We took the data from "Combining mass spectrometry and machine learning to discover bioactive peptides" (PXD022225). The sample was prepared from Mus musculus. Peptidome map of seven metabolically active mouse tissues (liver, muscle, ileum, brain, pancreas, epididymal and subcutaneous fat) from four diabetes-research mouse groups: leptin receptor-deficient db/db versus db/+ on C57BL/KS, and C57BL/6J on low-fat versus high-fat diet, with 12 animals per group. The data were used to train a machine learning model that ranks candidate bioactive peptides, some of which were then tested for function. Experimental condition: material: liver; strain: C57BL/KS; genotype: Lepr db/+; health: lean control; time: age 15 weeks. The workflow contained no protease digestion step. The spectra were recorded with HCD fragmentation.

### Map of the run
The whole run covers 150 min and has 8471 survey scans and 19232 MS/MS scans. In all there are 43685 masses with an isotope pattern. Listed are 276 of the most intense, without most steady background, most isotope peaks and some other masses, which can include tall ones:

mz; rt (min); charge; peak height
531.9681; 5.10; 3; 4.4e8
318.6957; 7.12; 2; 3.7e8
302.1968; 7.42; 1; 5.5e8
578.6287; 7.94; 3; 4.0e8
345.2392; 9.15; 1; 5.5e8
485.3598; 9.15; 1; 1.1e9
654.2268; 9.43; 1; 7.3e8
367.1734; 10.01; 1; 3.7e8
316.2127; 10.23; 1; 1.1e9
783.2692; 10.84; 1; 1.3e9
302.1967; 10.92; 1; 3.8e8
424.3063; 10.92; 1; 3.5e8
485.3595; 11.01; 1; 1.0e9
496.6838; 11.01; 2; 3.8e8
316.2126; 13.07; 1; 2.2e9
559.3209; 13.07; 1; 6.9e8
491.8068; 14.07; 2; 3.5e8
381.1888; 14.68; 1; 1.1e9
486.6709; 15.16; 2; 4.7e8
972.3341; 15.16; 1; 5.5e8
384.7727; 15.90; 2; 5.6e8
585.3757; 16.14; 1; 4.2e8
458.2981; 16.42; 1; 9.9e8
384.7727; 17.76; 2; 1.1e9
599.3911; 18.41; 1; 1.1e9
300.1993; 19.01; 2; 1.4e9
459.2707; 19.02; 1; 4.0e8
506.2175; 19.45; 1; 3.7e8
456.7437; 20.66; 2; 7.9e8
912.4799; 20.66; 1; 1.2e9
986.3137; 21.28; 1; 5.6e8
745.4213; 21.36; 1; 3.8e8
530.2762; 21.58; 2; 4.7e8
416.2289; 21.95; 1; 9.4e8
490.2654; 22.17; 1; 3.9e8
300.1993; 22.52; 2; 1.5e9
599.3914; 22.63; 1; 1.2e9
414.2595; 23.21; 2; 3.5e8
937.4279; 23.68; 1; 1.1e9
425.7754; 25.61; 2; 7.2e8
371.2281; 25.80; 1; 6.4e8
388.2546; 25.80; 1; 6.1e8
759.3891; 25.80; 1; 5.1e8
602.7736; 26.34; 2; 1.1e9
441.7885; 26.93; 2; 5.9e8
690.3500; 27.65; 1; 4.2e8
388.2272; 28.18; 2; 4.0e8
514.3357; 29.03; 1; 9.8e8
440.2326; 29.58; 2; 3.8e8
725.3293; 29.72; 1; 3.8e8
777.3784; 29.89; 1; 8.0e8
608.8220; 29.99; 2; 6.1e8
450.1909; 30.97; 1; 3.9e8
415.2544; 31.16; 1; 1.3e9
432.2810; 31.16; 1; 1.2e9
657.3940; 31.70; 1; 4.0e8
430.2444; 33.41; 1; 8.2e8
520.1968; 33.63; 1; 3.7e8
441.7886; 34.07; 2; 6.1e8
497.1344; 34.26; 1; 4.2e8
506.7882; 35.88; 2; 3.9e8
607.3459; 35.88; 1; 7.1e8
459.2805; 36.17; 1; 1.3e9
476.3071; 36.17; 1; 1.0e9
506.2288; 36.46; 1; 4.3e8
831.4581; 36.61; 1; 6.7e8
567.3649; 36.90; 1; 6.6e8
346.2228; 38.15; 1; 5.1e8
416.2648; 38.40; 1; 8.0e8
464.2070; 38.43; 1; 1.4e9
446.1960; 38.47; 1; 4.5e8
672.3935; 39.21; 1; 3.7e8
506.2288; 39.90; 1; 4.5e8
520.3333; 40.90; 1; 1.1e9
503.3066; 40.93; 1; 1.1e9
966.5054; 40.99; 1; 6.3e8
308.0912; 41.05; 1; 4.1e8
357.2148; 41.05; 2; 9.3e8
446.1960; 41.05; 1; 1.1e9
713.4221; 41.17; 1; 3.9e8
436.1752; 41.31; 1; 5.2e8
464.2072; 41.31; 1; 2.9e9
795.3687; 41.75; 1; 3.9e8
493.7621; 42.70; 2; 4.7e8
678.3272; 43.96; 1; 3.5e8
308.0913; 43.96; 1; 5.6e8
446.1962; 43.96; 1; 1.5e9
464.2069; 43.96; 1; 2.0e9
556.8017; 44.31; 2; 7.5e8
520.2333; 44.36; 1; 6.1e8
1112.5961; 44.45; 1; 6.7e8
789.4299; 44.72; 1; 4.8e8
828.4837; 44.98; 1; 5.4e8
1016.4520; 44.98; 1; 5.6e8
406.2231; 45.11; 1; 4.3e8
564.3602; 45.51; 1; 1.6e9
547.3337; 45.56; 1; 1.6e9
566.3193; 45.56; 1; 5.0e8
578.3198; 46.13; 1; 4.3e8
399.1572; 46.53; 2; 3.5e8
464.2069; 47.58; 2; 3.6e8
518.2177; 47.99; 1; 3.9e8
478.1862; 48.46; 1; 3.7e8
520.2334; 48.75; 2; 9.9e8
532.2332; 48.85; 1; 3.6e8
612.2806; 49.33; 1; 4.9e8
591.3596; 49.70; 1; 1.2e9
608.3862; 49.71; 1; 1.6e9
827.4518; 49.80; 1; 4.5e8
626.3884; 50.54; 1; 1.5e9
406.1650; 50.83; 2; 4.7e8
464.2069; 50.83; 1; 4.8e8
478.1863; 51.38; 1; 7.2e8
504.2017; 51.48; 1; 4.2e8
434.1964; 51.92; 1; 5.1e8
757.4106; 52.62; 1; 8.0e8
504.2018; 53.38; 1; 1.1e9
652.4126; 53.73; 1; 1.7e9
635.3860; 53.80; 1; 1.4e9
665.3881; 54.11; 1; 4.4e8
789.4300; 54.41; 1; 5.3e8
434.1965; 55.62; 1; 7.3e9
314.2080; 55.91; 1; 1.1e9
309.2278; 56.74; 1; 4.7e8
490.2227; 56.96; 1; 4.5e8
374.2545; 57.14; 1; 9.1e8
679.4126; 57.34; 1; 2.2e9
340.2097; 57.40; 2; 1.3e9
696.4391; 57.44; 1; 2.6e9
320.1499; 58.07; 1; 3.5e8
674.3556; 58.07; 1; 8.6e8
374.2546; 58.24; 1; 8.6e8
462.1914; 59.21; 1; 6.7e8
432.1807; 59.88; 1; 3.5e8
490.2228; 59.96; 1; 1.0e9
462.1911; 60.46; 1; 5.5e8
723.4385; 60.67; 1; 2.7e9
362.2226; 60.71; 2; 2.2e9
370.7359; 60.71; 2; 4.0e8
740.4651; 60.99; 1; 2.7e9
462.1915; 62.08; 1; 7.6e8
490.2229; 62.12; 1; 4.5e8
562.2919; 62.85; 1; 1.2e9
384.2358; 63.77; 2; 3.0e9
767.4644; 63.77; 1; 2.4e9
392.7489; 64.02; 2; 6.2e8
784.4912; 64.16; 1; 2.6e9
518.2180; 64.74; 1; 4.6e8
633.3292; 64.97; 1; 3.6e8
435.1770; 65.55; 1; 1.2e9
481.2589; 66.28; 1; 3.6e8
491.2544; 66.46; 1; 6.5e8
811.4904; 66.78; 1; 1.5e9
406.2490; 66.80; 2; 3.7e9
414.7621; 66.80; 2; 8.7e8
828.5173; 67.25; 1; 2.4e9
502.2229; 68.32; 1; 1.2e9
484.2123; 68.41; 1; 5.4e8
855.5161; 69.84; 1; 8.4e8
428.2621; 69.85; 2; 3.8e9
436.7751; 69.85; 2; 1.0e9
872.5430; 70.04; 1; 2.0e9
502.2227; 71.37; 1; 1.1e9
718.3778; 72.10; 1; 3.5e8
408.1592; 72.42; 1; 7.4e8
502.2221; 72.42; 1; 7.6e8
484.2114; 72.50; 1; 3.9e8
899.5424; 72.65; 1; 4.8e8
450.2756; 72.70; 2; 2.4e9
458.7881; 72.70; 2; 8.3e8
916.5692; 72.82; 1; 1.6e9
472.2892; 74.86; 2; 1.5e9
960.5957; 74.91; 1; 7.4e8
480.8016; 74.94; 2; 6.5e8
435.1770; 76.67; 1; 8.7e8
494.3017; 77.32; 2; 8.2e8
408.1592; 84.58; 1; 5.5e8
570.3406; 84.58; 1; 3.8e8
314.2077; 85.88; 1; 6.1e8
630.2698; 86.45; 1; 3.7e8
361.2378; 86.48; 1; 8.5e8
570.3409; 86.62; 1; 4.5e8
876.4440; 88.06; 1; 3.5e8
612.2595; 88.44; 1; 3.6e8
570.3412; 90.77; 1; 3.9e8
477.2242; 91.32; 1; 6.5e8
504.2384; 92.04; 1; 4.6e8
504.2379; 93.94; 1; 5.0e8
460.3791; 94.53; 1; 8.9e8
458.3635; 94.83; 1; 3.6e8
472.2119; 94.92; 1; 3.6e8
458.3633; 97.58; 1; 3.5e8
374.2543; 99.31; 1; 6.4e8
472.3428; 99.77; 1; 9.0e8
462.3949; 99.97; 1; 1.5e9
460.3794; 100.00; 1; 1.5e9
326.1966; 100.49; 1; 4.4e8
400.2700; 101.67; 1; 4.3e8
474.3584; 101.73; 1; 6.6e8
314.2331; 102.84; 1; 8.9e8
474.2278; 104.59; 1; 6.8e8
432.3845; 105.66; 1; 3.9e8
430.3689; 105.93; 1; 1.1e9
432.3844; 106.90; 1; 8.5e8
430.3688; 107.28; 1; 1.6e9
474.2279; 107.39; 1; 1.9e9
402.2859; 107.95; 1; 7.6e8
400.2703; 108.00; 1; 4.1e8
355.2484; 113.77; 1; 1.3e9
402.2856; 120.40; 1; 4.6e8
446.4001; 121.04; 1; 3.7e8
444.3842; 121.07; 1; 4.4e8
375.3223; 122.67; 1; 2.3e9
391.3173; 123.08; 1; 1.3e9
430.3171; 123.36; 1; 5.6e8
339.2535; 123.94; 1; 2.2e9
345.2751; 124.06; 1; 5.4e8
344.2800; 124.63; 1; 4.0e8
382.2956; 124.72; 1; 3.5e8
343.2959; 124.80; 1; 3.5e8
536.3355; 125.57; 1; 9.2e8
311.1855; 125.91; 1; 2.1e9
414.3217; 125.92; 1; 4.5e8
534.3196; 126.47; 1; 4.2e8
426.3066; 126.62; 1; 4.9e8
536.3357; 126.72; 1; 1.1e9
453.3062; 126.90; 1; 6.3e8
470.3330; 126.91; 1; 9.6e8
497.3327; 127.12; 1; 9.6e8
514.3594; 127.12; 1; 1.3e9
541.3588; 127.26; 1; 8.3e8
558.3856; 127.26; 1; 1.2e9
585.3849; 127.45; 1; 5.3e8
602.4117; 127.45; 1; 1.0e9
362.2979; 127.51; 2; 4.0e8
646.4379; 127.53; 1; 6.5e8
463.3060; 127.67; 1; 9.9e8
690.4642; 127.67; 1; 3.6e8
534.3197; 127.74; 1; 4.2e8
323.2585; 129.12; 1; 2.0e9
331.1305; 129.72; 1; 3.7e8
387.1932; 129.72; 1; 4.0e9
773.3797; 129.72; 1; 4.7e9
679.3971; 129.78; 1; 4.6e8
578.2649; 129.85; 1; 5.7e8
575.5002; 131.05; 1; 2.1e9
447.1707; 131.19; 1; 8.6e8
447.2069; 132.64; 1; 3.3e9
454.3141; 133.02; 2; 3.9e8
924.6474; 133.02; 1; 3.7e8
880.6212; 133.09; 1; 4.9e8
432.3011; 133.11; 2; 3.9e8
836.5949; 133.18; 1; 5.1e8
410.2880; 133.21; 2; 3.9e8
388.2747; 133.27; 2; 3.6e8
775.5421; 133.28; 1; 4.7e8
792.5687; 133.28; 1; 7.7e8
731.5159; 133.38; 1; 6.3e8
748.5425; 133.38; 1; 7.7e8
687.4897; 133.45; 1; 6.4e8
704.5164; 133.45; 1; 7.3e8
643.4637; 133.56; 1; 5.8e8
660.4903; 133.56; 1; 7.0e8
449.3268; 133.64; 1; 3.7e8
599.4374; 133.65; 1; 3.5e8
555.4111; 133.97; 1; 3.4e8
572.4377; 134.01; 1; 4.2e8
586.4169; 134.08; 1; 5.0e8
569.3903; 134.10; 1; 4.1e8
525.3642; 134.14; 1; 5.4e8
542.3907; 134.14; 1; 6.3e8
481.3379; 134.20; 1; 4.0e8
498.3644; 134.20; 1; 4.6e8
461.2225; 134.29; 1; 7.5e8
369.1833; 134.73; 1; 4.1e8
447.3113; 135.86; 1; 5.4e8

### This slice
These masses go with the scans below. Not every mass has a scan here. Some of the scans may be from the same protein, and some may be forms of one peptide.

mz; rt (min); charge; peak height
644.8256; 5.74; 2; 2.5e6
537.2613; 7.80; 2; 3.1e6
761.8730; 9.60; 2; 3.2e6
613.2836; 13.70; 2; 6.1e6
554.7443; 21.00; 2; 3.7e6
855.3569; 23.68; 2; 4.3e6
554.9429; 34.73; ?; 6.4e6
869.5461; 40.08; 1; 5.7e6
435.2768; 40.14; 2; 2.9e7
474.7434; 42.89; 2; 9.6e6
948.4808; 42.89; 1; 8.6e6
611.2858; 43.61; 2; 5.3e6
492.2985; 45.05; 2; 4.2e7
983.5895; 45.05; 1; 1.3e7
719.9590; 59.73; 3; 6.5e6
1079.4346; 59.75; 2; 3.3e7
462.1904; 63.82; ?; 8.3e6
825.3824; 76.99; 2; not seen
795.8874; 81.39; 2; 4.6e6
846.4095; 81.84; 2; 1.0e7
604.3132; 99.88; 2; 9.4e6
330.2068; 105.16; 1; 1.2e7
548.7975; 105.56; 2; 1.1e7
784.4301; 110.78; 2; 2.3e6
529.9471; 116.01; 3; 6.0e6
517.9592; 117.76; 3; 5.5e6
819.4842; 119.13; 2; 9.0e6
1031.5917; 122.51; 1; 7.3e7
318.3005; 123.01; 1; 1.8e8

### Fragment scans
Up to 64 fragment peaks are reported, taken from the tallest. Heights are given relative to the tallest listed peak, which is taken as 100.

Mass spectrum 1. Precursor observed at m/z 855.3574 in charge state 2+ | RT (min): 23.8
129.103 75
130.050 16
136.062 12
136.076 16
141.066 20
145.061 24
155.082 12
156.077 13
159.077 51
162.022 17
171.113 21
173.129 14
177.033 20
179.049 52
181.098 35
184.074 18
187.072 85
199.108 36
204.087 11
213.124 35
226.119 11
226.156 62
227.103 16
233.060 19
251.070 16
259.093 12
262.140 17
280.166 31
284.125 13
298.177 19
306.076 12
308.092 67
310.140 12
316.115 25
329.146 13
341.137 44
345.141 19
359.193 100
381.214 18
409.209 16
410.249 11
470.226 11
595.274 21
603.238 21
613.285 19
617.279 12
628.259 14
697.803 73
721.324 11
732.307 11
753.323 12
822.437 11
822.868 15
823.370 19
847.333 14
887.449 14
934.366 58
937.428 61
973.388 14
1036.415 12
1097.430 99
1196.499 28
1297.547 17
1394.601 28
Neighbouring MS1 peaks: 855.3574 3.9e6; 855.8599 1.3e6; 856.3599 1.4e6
Assignment: GEEPTVYSDDEEPKD - near certain
Protein: Membrane-associated progesterone receptor component 1 (Pgrmc1, O55022)
Peaks accounted for: 359.193 (y3), 1097.430 (y9), 187.072 (b2), 697.803 (y12++), 226.156 (int. PK), 934.366 (y8), 159.077 (a2), 199.108 (int. PT), 181.098 (int. PT-H2O), 280.166 (int. PTV-H2O), 1394.601 (y12), 1196.499 (y10), 316.115 (b3), 171.113 (int. PT-CO), 595.274 (b6-H2O), 613.285 (b6), 298.177 (int. PTV), 262.140 (y2), 1297.547 (y11), 136.076 (imm(Y)), 227.103 (int. EP), 847.333 (y7), 753.323 (y13-H2O++), 617.279 (y5), 259.093 (int. EE), 732.307 (y6), 470.226 (y4-H2O)

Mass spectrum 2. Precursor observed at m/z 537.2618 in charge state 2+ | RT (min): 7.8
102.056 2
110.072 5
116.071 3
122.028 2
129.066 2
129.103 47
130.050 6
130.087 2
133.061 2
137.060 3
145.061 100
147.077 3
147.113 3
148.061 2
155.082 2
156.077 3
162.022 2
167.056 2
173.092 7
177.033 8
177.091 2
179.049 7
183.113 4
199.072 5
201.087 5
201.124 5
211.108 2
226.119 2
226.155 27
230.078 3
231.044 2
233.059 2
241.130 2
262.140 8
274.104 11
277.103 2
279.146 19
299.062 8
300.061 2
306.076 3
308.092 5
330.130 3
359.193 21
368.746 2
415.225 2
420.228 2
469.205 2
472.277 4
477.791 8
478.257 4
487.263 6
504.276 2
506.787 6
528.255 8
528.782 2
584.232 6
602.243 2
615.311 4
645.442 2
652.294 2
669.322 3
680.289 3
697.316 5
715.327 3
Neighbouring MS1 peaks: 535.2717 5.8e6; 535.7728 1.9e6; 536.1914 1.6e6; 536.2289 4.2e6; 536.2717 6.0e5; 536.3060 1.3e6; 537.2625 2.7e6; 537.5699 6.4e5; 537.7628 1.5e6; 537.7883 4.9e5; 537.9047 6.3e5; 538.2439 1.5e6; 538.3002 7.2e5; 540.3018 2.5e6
Assignment: EDKNDIPKD - likely
Protein: Lactoylglutathione lyase (Glo1, Q9CPU0), if the peptide is right
Peaks accounted for: 359.193 (y3), 528.255 (precursor-H2O++), 262.140 (y2), 584.232 (b5-H2O), 697.316 (b6-H2O), 472.277 (y4), 715.327 (b6), 602.243 (b5), 415.225 (y7++), 102.056 (a1), 469.205 (b4-H2O)

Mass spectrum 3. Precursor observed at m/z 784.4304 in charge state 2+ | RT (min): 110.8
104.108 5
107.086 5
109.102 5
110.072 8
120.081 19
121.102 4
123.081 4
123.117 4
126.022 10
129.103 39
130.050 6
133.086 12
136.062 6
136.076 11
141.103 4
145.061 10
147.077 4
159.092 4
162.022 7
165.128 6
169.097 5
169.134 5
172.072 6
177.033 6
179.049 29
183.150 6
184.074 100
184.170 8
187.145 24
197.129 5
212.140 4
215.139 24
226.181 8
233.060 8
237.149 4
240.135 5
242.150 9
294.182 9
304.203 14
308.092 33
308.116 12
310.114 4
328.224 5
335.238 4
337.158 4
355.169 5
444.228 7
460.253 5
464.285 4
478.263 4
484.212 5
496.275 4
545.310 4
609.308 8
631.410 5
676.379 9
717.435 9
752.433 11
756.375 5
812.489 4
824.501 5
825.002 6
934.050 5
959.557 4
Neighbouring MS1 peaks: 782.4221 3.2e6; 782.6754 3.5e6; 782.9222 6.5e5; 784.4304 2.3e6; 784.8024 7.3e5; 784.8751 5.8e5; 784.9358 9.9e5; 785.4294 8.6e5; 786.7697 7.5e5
Assignment: TLLQKLDFPAM(ox)KF - very likely
Protein: Lactoylglutathione lyase (Glo1, Q9CPU0)
Peaks accounted for: 215.139 (b2), 187.145 (a2), 120.081 (imm(F)), 752.433 (precursor-CH4SO++), 294.182 (y2), 609.308 (y5), 756.375 (y6), 197.129 (b2-H2O), 328.224 (b3), 545.310 (y5-CH4SO), 812.489 (b7), 959.557 (b8)

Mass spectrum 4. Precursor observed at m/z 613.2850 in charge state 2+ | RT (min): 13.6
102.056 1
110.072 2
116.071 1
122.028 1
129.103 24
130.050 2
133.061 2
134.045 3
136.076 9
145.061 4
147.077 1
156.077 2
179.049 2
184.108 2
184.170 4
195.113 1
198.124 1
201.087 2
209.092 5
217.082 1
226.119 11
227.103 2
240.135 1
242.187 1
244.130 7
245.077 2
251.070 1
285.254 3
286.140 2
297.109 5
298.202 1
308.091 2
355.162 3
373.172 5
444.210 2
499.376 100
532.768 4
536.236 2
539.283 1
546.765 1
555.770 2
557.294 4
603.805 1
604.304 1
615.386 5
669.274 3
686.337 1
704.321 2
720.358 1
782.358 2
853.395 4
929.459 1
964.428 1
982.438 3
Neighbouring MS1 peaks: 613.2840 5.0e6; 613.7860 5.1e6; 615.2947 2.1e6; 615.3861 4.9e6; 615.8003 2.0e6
Assignment: DKEALKDEYD - near certain
Protein: Membrane-associated progesterone receptor component 1 (Pgrmc1, O55022)
Peaks accounted for: 226.119 (b2-H2O), 136.076 (imm(Y)), 244.130 (b2), 297.109 (y2), 373.172 (b3), 557.294 (b5), 853.395 (y7), 669.274 (y5), 982.438 (y8), 355.162 (b3-H2O), 134.045 (y1), 782.358 (y6), 555.770 (y9++), 227.103 (b2-NH3), 444.210 (b4), 536.236 (int. KDEY), 964.428 (y8-H2O), 546.765 (b9++), 539.283 (b5-H2O), 929.459 (b8), 102.056 (imm(E))

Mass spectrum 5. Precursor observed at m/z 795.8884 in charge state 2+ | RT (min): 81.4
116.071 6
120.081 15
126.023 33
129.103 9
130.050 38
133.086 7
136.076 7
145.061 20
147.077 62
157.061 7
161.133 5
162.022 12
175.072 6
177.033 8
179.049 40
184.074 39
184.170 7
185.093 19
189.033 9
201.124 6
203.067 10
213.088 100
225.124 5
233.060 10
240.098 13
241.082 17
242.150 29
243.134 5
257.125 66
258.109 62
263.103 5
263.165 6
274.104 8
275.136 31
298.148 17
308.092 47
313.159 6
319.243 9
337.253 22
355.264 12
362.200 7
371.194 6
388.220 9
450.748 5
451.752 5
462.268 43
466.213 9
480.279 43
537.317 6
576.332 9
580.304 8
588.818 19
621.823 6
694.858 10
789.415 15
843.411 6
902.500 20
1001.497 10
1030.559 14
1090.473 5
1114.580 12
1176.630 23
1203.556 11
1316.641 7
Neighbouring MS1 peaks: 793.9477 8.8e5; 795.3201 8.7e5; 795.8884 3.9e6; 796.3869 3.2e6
Assignment: SDPDPSTKDFLLQQ - very likely
Protein: Lactoylglutathione lyase (Glo1, Q9CPU0)
Peaks accounted for: 257.125 (y2-H2O), 258.109 (y2-NH3), 147.077 (y1), 130.050 (y1-NH3), 275.136 (y2), 1176.630 (y10), 588.818 (y10++), 120.081 (imm(F)), 1203.556 (b11), 203.067 (b2), 694.858 (y12++), 388.220 (y3), 580.304 (y10-NH3++), 1316.641 (b12), 371.194 (y3-NH3), 175.072 (a2), 1090.473 (b10)

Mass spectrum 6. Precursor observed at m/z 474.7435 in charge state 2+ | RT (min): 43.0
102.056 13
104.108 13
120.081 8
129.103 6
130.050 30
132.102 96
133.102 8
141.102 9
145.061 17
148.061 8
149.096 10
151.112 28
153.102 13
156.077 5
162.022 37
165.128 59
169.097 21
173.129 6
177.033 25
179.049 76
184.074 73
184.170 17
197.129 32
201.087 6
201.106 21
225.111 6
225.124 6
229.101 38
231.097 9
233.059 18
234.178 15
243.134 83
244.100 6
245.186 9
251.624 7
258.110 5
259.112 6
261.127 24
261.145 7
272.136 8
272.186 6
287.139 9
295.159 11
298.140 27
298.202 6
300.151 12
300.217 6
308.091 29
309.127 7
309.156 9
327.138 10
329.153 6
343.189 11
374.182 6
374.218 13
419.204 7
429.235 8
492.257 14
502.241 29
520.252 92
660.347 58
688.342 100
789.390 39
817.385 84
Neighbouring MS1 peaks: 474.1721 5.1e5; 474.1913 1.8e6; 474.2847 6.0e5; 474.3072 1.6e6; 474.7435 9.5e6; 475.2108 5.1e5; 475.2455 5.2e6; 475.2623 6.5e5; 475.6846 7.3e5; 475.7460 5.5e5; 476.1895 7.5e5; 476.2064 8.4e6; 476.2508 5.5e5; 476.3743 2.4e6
Assignment: RDFTPAEL - near certain
Protein: Membrane-associated progesterone receptor component 1 (Pgrmc1, O55022)
Peaks accounted for: 688.342 (b6), 132.102 (y1), 520.252 (b4), 817.385 (b7), 243.134 (y2-H2O), 660.347 (a6), 789.390 (a7), 502.241 (b4-H2O), 298.140 (int. PAE), 492.257 (a4), 102.056 (imm(E)), 300.151 (b5-H2O++), 309.156 (b5++), 272.136 (b2), 120.081 (imm(F)), 429.235 (y4), 419.204 (b3), 251.624 (b4-H2O++), 261.145 (y2)

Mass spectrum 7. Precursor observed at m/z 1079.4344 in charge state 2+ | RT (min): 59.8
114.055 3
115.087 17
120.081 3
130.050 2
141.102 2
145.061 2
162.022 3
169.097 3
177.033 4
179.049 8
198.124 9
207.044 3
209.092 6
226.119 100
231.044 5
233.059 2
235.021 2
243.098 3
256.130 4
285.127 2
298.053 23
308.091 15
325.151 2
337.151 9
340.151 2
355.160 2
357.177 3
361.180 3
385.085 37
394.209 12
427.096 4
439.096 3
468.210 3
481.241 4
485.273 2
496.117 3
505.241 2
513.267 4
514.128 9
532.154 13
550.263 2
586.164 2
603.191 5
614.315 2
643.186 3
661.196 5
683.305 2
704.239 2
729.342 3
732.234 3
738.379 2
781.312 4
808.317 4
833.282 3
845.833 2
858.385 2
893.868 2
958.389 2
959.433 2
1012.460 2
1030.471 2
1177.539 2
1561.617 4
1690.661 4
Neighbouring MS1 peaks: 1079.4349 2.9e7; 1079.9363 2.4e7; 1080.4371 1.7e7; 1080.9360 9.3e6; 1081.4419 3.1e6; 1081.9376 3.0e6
Assignment: (ac)-AEPQPASSGLTDETAFSCCSD - very likely
Protein: Lactoylglutathione lyase (Glo1, Q9CPU0)
Peaks accounted for: 514.128 (y5), 661.196 (y6), 1690.661 (y17), 427.096 (y4), 243.098 (b2), 120.081 (imm(F)), 114.055 (b1), 833.282 (y8), 468.210 (b4), 732.234 (y7), 643.186 (y6-H2O), 496.117 (y5-H2O), 340.151 (b3)

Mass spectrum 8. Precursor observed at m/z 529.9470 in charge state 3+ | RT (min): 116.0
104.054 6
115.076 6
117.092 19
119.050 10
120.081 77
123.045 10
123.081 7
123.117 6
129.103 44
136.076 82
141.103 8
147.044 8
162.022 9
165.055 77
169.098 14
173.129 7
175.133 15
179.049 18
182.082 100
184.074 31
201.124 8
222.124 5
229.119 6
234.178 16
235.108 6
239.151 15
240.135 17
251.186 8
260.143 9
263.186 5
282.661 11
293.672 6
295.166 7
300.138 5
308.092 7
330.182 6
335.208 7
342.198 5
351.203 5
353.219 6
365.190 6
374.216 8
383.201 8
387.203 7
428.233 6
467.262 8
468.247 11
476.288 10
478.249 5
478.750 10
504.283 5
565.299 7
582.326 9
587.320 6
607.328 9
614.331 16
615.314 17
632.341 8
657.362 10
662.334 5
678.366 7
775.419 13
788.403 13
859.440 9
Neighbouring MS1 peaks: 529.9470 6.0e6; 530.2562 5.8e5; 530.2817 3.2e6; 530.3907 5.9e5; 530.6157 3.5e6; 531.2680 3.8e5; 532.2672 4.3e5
Assignment: QKLDFPAMKFSLY - near certain
Protein: Lactoylglutathione lyase (Glo1, Q9CPU0)
Peaks accounted for: 182.082 (y1), 136.076 (imm(Y)), 120.081 (imm(F)), 240.135 (b2-NH3), 615.314 (b5-NH3), 614.331 (b5-H2O), 239.151 (b2-H2O), 169.098 (int. PA), 788.403 (y6), 468.247 (b4-NH3), 478.750 (y8++), 476.288 (int. KFSL), 657.362 (y5), 859.440 (y7), 260.143 (int. MK), 467.262 (b4-H2O), 141.103 (int. PA-CO), 201.124 (int. SL), 632.341 (b5), 295.166 (y2), 173.129 (int. SL-CO), 235.108 (int. FS), 353.219 (b3-NH3), 428.233 (int. PAMK), 229.119 (int. LD), 104.054 (imm(M)), 504.283 (int. KLDF), 300.138 (int. PAM), 662.334 (int. PAMKFS), 478.249 (int. AMKF)

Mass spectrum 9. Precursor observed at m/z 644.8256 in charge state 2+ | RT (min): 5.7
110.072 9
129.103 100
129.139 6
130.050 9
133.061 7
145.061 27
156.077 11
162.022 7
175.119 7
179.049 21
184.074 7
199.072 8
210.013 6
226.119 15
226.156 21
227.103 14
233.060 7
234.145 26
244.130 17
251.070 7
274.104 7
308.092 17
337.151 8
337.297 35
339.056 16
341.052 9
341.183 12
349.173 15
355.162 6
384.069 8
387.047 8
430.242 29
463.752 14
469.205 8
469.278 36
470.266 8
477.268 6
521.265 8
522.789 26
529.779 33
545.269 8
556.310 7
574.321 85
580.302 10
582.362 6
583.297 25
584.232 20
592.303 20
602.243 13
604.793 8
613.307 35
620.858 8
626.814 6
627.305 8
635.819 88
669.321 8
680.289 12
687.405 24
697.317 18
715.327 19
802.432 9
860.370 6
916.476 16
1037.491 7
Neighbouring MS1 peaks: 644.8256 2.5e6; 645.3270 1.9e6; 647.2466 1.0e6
Assignment: EDKNDIPKDKS - near certain
Protein: Lactoylglutathione lyase (Glo1, Q9CPU0)
Peaks accounted for: 635.819 (precursor-H2O++), 574.321 (y5), 469.278 (int. PKDK), 522.789 (y9++), 234.145 (y2), 583.297 (b10-H2O++), 687.405 (y6), 226.156 (int. PK), 592.303 (b10++), 584.232 (b5-H2O), 715.327 (b6), 697.317 (b6-H2O), 244.130 (int. DK), 916.476 (y8), 349.173 (y3), 602.243 (b5), 341.183 (int. PKD), 580.302 (y10++), 802.432 (y7), 469.205 (b4-H2O), 1037.491 (b9-H2O), 556.310 (y5-H2O), 477.268 (y4), 355.162 (b3-H2O)

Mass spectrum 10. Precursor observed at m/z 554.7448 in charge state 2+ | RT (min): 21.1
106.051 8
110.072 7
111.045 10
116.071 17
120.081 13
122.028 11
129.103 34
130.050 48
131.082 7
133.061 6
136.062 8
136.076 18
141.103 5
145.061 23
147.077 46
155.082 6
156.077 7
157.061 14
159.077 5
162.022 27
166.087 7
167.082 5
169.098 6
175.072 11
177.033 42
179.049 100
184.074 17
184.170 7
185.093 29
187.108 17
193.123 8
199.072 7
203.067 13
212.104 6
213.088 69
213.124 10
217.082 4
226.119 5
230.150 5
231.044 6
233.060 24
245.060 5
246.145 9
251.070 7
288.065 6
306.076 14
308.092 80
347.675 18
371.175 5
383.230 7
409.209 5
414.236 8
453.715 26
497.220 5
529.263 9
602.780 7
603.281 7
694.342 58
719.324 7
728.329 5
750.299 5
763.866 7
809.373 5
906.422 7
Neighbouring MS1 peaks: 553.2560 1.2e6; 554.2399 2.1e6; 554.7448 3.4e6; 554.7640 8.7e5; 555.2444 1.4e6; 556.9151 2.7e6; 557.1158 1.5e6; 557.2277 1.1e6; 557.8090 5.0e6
Compared with scan 5, this peptide measures about 482.29 Da lighter. Shared peaks include scan 5's b2. Shifted by that mass, divided by the ion's charge: that scan's y10 to 694.342 (y6 here), y10++ to 347.675 (y6++ here), y12++ to 453.715 (y8++ here).
Assignment: SDPDPSTKDF - near certain
Protein: Lactoylglutathione lyase (Glo1, Q9CPU0)
Peaks accounted for: 694.342 (y6), 453.715 (y8++), 347.675 (y6++), 203.067 (b2), 120.081 (imm(F)), 175.072 (a2), 166.087 (y1), 906.422 (y8), 809.373 (y7), 409.209 (y3)

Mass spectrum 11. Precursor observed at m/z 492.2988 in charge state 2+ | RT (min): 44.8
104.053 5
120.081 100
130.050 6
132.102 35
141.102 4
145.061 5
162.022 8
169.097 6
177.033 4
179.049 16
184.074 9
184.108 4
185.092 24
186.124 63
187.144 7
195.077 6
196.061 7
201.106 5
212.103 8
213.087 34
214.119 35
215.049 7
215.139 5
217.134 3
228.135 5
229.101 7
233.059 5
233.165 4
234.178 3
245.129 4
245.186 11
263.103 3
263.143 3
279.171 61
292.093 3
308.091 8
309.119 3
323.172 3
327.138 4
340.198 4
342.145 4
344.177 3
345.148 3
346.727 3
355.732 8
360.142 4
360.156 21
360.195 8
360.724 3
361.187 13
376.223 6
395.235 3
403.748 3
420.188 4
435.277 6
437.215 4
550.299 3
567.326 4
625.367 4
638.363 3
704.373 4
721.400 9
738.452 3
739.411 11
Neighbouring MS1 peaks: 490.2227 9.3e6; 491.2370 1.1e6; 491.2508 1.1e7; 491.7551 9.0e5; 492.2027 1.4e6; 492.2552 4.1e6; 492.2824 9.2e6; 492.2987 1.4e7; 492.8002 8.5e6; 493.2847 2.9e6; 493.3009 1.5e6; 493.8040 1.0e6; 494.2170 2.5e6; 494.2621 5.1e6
Assignment: NPNKIATII - very likely
Protein: Lactoylglutathione lyase (Glo1, Q9CPU0)
Peaks accounted for: 132.102 (y1), 245.186 (y2), 739.411 (b7), 721.400 (b7-H2O), 212.103 (b2), 195.077 (b2-NH3), 435.277 (y8++), 184.108 (a2), 437.215 (b4-NH3), 567.326 (b5), 550.299 (b5-NH3), 638.363 (b6), 309.119 (b3-NH3)

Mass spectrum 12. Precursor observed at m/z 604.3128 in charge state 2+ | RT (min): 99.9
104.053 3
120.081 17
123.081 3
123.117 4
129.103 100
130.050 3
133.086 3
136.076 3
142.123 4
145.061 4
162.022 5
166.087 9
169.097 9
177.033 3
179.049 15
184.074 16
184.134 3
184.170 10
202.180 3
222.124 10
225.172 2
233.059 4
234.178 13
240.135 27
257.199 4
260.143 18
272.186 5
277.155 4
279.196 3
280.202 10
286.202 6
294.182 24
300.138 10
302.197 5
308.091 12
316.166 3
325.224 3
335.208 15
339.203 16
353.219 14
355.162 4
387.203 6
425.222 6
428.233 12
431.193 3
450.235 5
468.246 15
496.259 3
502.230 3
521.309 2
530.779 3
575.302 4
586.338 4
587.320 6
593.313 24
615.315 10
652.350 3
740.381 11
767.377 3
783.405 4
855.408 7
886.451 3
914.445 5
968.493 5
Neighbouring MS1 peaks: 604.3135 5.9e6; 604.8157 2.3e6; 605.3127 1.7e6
Assignment: (pyro)-QKLDFPAMKF - near certain
Protein: Lactoylglutathione lyase (Glo1, Q9CPU0)
Peaks accounted for: 240.135 (b2), 294.182 (y2), 593.313 (y5), 120.081 (imm(F)), 335.208 (b3-H2O), 468.246 (b4), 353.219 (b3), 428.233 (int. PAMK), 740.381 (y6), 222.124 (b2-H2O), 300.138 (int. PAM), 615.315 (b5), 166.087 (y1), 855.408 (y7), 425.222 (y3), 587.320 (a5), 968.493 (y8), 914.445 (b8), 450.235 (b4-H2O), 783.405 (b7), 277.155 (y2-NH3), 325.224 (a3), 431.193 (int. DFPA), 104.053 (imm(M)), 316.166 (int. FPA), 496.259 (y4), 886.451 (a8)

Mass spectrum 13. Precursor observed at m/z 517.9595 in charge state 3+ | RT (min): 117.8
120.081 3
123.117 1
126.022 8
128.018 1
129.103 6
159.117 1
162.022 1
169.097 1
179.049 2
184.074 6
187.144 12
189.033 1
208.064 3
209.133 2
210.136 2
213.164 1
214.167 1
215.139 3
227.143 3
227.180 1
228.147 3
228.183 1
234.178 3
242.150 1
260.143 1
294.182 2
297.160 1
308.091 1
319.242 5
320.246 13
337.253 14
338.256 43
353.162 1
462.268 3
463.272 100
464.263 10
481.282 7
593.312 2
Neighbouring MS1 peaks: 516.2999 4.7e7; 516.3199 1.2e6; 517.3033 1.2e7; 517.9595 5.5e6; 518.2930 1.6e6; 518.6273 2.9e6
Against scan 3, the neutral mass is about 15.99 Da lighter. The peaks in common include that scan's b2 and y2. Shifted by that mass: scan 3's y5 to 593.312.
Assignment: TLLQKLDFPAMKF - very likely
Protein: Lactoylglutathione lyase (Glo1, Q9CPU0)
Peaks accounted for: 187.144 (a2), 120.081 (imm(F)), 215.139 (b2), 294.182 (y2), 593.312 (y5), 297.160 (y5++)

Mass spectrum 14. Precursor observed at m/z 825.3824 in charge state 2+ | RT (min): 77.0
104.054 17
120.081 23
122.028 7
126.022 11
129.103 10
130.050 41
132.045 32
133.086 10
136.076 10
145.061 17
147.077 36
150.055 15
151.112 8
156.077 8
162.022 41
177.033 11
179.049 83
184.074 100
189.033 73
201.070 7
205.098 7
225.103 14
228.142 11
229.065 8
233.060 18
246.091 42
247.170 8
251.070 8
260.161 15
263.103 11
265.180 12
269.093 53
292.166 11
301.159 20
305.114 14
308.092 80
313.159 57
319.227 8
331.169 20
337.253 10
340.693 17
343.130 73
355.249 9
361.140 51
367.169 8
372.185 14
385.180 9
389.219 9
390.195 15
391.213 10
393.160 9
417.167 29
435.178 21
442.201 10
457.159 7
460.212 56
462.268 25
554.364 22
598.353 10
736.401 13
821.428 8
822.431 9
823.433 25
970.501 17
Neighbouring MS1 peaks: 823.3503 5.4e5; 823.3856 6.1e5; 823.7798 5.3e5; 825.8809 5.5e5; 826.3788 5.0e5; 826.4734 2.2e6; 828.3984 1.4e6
Assignment: none found

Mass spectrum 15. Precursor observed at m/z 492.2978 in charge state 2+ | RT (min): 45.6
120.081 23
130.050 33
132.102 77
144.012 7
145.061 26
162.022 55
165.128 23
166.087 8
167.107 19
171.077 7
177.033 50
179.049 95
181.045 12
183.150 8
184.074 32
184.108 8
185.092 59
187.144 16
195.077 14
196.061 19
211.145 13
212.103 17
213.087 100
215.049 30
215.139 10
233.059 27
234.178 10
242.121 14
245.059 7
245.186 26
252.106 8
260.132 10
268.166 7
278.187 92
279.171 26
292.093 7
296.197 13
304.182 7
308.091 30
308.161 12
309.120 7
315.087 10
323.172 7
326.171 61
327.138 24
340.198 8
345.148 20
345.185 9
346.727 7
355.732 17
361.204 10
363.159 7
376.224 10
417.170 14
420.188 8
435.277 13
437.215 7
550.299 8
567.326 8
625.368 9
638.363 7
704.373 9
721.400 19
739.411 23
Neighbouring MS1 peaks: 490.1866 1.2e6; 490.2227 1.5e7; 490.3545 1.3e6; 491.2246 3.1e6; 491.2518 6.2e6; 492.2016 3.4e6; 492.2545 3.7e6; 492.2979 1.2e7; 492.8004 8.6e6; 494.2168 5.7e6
The same precursor as scan 11. The peaks in common include scan 11's b2, b5, b6, b7, y1, y2 and y8++.
Assignment: NPNKIATII - near certain
Protein: Lactoylglutathione lyase (Glo1, Q9CPU0)
Peaks accounted for: 132.102 (y1), 245.186 (y2), 739.411 (b7), 721.400 (b7-H2O), 212.103 (b2), 195.077 (b2-NH3), 435.277 (y8++), 361.204 (b7-H2O++), 567.326 (b5), 184.108 (a2), 550.299 (b5-NH3), 437.215 (b4-NH3), 638.363 (b6), 309.120 (b3-NH3)

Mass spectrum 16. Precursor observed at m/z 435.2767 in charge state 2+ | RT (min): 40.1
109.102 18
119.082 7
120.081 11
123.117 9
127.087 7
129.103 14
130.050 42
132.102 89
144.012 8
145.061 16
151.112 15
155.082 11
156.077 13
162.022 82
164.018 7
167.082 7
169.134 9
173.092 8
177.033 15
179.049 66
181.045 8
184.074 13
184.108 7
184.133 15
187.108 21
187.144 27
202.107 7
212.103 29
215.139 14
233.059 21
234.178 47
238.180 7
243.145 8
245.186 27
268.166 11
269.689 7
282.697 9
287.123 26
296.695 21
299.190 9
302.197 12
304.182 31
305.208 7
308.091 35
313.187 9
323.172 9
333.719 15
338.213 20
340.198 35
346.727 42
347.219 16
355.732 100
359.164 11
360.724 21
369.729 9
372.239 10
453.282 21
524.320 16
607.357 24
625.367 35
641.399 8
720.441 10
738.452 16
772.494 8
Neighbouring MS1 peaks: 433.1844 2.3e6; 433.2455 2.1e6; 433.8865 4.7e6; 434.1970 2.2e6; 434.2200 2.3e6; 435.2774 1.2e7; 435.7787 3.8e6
Compared with scan 15, the neutral mass is about 114.04 Da lighter. Recurring here: that scan's y1 and y2. Shifted by that mass: that scan's b5 to 453.282 (b4 here), b6 to 524.320 (b5 here), b7 to 625.367 (b6 here).
Assignment: PNKIATII - very likely
Protein: Lactoylglutathione lyase (Glo1, Q9CPU0)
Peaks accounted for: 132.102 (y1), 340.198 (b3), 625.367 (b6), 304.182 (b6-H2O++), 212.103 (b2), 245.186 (y2), 607.357 (b6-H2O), 360.724 (b7-H2O++), 453.282 (b4), 738.452 (b7), 524.320 (b5), 720.441 (b7-H2O), 313.187 (b6++), 369.729 (b7++), 323.172 (b3-NH3), 772.494 (y7), 184.108 (a2)

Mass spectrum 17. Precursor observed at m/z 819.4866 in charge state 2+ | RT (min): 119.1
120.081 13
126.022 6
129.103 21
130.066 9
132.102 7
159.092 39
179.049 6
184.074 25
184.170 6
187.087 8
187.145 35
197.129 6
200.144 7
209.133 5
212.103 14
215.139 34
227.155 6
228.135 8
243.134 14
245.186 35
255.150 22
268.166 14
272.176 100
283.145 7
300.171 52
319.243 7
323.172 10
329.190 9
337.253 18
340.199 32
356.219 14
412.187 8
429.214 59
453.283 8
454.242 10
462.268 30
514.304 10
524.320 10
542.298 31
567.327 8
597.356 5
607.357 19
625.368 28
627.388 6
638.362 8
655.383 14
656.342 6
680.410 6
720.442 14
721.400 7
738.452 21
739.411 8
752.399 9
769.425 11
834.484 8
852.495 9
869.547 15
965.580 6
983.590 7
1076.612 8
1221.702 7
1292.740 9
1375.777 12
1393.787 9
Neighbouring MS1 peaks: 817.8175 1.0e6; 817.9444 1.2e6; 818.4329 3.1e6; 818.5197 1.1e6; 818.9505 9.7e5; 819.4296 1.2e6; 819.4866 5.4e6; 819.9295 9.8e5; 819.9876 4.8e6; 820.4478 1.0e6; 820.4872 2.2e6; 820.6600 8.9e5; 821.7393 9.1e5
Against scan 11, this peptide measures about 654.38 Da heavier. Shared peaks include that scan's y1 and y2. Shifted by that mass: that scan's b5 to 1221.702 (b10 here), b6 to 1292.740 (b11 here), b7 to 1393.787 (b12 here).
Assignment: WIEILNPNKIATII - near certain
Protein: Lactoylglutathione lyase (Glo1, Q9CPU0)
Peaks accounted for: 272.176 (a2), 429.214 (b3), 300.171 (b2), 159.092 (imm(W)), 187.145 (int. TI-CO), 245.186 (y2), 215.139 (int. TI), 340.199 (int. PNK), 542.298 (b4), 625.368 (int. PNKIAT), 869.547 (y8), 243.134 (int. IE), 356.219 (int. IEI), 655.383 (b5), 212.103 (int. NP), 1375.777 (b12-H2O), 769.425 (b6), 514.304 (a4), 524.320 (int. PNKIA), 454.242 (int. NPNK), 1292.740 (b11), 1393.787 (b12), 752.399 (b6-NH3), 228.135 (int. LN), 638.362 (b11-NH3++), 453.283 (int. PNKI), 1221.702 (b10), 132.102 (y1), 983.590 (y9), 965.580 (y9-H2O), 197.129 (int. TI-H2O), 627.388 (a5)

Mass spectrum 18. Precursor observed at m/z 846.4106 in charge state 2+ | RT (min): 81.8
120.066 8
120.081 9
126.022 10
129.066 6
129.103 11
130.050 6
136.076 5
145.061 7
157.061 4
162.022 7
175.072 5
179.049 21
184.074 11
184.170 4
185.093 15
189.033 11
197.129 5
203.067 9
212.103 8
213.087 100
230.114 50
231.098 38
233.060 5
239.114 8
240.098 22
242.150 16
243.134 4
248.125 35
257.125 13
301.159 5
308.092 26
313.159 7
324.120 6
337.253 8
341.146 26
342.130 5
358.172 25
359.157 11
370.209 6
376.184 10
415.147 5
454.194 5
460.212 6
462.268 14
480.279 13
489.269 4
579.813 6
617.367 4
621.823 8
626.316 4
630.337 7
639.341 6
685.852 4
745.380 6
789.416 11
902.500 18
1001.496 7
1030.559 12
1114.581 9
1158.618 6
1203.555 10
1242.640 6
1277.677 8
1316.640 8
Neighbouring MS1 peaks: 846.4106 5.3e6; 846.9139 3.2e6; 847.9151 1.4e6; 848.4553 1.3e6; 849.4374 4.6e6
Relative to scan 5, this peptide measures about 101.04 Da heavier. Recurring here: scan 5's b2, b11 and b12. Moved by the same mass, divided by the ion's charge: scan 5's y1 to 248.125 (y2 here), y2 to 376.184 (y3 here), y3 to 489.269 (y4 here), y10 to 1277.677 (y11 here), y10++ to 639.341 (y11++ here).
Assignment: SDPDPSTKDFLLQQT - very likely
Protein: Lactoylglutathione lyase (Glo1, Q9CPU0)
Peaks accounted for: 230.114 (y2-H2O), 231.098 (y2-NH3), 248.125 (y2), 358.172 (y3-H2O), 359.157 (y3-NH3), 376.184 (y3), 1203.555 (b11), 203.067 (b2), 120.081 (imm(F)), 1277.677 (y11), 1316.640 (b12), 120.066 (y1), 630.337 (y11-H2O++), 370.209 (int. LQQ), 639.341 (y11++), 745.380 (y13++), 175.072 (a2), 415.147 (b4), 489.269 (y4), 626.316 (int. PDPSTK)

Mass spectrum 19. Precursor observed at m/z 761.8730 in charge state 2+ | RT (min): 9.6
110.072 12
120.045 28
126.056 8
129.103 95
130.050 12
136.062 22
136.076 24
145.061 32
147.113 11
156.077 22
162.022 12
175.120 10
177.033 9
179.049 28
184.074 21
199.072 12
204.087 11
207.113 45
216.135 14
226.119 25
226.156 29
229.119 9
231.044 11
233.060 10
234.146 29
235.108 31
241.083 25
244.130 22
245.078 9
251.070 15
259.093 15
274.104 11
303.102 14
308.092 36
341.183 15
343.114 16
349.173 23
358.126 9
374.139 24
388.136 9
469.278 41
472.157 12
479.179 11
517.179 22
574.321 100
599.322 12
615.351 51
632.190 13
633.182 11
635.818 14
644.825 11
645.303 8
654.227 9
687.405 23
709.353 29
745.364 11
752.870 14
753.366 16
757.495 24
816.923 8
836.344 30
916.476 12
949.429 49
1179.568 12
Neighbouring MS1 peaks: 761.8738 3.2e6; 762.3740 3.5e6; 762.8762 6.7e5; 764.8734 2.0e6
Compared with scan 9, this peptide measures about 234.09 Da heavier. Shared peaks include that scan's y2, y3, y5, y6 and y8. Shifted by that mass, divided by the ion's charge: that scan's b5 to 836.344 (b7 here), b6 to 949.429 (b8 here), b10++ to 709.353 (b12++ here).
Assignment: AYEDKNDIPKDKS - near certain
Protein: Lactoylglutathione lyase (Glo1, Q9CPU0)
Peaks accounted for: 574.321 (y5), 949.429 (b8), 207.113 (a2), 469.278 (int. PKDK), 235.108 (b2), 836.344 (b7), 234.146 (y2), 709.353 (b12++), 136.076 (imm(Y)), 687.405 (y6), 349.173 (y3), 753.366 (precursor-NH3++), 341.183 (int. PKD), 635.818 (y11-H2O++), 216.135 (y2-H2O), 752.870 (precursor-H2O++), 916.476 (y8), 479.179 (b4), 644.825 (y11++), 645.303 (b11++)

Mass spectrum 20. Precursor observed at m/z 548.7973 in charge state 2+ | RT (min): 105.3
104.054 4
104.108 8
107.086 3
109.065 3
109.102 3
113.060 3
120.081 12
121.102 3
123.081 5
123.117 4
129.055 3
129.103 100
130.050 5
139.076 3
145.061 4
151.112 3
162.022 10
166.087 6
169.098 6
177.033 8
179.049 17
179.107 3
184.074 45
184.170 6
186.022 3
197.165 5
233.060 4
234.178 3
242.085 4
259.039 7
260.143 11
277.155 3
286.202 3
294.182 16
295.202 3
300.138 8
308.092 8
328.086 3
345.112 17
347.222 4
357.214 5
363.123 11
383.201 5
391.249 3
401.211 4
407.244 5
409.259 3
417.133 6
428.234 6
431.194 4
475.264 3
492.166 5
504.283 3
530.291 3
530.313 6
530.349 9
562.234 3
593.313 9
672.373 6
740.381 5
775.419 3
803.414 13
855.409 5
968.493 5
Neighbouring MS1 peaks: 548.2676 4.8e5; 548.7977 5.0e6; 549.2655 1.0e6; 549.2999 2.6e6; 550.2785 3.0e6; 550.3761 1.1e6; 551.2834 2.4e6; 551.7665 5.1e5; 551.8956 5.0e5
Relative to scan 12, this peptide measures about 111.03 Da lighter. Shared peaks include scan 12's y1, y2, y5, y6, y7 and y8. Shifted by that mass: that scan's b4 to 357.214 (b3 here), b5 to 504.283 (b4 here), b7 to 672.373 (b6 here), b8 to 803.414 (b7 here).
Assignment: KLDFPAMKF - near certain
Protein: Lactoylglutathione lyase (Glo1, Q9CPU0)
Peaks accounted for: 294.182 (y2), 803.414 (b7), 120.081 (imm(F)), 593.313 (y5), 672.373 (b6), 166.087 (y1), 855.409 (y7), 740.381 (y6), 357.214 (b3), 968.493 (y8), 104.054 (imm(M)), 504.283 (b4), 277.155 (y2-NH3), 775.419 (a7)

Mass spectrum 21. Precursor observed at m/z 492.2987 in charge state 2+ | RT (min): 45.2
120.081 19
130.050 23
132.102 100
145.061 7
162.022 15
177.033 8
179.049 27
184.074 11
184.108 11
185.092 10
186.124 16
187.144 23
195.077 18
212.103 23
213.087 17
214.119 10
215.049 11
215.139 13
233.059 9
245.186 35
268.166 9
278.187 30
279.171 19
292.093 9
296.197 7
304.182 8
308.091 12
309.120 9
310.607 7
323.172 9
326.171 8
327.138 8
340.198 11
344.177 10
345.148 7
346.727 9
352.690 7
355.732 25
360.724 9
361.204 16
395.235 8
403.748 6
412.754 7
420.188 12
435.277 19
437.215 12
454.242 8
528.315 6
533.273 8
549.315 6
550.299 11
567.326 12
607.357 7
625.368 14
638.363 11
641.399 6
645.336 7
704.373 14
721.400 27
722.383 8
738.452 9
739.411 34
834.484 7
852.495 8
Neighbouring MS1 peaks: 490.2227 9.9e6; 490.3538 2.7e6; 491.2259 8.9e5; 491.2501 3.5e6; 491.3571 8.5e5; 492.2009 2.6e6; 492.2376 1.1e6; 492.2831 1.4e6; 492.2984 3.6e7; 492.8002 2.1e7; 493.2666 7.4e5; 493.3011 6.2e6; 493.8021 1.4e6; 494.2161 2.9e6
The same precursor as scan 11 and at about the same time. The peaks in common include scan 11's b2, b5, b6, b7, y1, y2 and y8++.
Assignment: NPNKIATII - near certain
Protein: Lactoylglutathione lyase (Glo1, Q9CPU0)
Peaks accounted for: 132.102 (y1), 245.186 (y2), 739.411 (b7), 721.400 (b7-H2O), 212.103 (b2), 187.144 (int. TI-CO), 435.277 (y8++), 195.077 (b2-NH3), 361.204 (b7-H2O++), 625.368 (int. PNKIAT), 215.139 (int. TI), 437.215 (b4-NH3), 567.326 (b5), 184.108 (a2), 638.363 (b6), 340.198 (int. PNK), 550.299 (b5-NH3), 309.120 (b3-NH3), 852.495 (b8), 722.383 (b7-NH3), 454.242 (b4), 834.484 (b8-H2O), 549.315 (b5-H2O)

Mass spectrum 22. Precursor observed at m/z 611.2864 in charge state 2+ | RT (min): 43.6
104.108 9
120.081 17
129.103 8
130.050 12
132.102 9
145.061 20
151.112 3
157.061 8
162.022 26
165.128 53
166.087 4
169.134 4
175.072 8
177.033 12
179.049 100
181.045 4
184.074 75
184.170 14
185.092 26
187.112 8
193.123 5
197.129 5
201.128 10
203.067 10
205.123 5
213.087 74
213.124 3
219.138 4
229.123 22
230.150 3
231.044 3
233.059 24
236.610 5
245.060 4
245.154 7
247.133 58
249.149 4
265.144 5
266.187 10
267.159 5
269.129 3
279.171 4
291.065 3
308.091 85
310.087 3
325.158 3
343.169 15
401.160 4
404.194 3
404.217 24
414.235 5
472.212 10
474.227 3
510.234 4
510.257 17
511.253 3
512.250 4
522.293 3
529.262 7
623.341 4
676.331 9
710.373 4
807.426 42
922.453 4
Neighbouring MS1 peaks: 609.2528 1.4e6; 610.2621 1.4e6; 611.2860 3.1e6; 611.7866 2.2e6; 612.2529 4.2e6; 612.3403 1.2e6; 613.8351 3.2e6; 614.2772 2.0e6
Compared with scan 10, this peptide measures about 113.08 Da heavier. Shared peaks include scan 10's b2. Shifted by that mass, divided by the ion's charge: scan 10's y1 to 279.171 (y2 here), y3 to 522.293 (y4 here), y6 to 807.426 (y7 here), y6++ to 404.217 (y7++ here), y7 to 922.453 (y8 here).
Assignment: SDPDPSTKDFL - near certain
Protein: Lactoylglutathione lyase (Glo1, Q9CPU0)
Peaks accounted for: 807.426 (y7), 404.217 (y7++), 510.257 (y9++), 120.081 (imm(F)), 203.067 (b2), 132.102 (y1), 175.072 (a2), 922.453 (y8), 710.373 (y6), 279.171 (y2), 623.341 (y5), 522.293 (y4)

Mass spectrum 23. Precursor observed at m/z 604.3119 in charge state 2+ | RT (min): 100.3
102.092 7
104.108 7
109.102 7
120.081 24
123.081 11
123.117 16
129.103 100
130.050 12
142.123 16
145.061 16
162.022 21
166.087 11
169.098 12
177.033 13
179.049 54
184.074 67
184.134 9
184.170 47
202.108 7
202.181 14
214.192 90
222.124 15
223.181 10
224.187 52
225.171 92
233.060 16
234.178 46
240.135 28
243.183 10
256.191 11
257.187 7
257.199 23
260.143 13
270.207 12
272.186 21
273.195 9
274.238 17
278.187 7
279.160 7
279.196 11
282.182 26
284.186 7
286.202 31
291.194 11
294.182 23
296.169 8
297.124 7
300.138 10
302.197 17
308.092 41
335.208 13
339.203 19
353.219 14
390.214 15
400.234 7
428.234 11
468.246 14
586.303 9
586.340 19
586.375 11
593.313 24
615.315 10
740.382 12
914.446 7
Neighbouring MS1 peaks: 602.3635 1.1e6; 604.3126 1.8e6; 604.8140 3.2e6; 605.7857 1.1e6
Same precursor as scan 12 and at about the same time. Recurring here: that scan's b3, b4, b5, b8, y1, y2, y5 and y6.
Assignment: (pyro)-QKLDFPAMKF - very likely
Protein: Lactoylglutathione lyase (Glo1, Q9CPU0)
Peaks accounted for: 240.135 (b2), 120.081 (imm(F)), 593.313 (y5), 294.182 (y2), 222.124 (b2-H2O), 468.246 (b4), 353.219 (b3), 335.208 (b3-H2O), 740.382 (y6), 166.087 (y1), 615.315 (b5), 914.446 (b8)

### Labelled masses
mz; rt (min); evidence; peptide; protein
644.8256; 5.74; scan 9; EDKNDIPKDKS; Glo1
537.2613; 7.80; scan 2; EDKNDIPKD (uncertain); Glo1, if the peptide is right
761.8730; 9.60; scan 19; AYEDKNDIPKDKS; Glo1
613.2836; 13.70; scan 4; DKEALKDEYD; Pgrmc1
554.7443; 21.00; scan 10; SDPDPSTKDF; Glo1
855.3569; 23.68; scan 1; GEEPTVYSDDEEPKD; Pgrmc1
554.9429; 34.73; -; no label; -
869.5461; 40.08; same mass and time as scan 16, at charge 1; PNKIATII; Glo1
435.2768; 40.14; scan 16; PNKIATII; Glo1
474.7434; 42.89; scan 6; RDFTPAEL; Pgrmc1
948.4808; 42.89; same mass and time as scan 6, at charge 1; RDFTPAEL; Pgrmc1
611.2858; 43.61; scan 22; SDPDPSTKDFL; Glo1
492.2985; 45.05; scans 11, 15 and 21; NPNKIATII; Glo1
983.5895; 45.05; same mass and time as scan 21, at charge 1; NPNKIATII; Glo1
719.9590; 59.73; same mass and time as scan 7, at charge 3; (ac)-AEPQPASSGLTDETAFSCCSD; Glo1
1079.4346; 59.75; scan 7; (ac)-AEPQPASSGLTDETAFSCCSD; Glo1
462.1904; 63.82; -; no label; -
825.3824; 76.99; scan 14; no label; -
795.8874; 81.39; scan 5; SDPDPSTKDFLLQQ; Glo1
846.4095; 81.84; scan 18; SDPDPSTKDFLLQQT; Glo1
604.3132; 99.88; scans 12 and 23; (pyro)-QKLDFPAMKF; Glo1
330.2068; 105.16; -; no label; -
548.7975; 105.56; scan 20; KLDFPAMKF; Glo1
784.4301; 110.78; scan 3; TLLQKLDFPAM(ox)KF; Glo1
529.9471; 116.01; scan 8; QKLDFPAMKFSLY; Glo1
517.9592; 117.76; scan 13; TLLQKLDFPAMKF; Glo1
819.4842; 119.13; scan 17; WIEILNPNKIATII; Glo1
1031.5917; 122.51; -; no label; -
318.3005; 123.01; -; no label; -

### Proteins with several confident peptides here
- Scans 1, 4 and 6: 3 peptides of Membrane-associated progesterone receptor component 1 (Pgrmc1, O55022). These scans cover residues 71-78, 131-140 and 174-188 of its 195 residues.
- Scans 3, 5, 7, 8, 9, 10, 11, 12, 13, 15, 16, 17, 18, 19, 20, 21, 22 and 23: 14 peptides of Lactoylglutathione lyase (Glo1, Q9CPU0). These scans cover residues 2-35, 56-71, 74-86 and 171-184 of its 184 residues. Scan 2 may belong here too.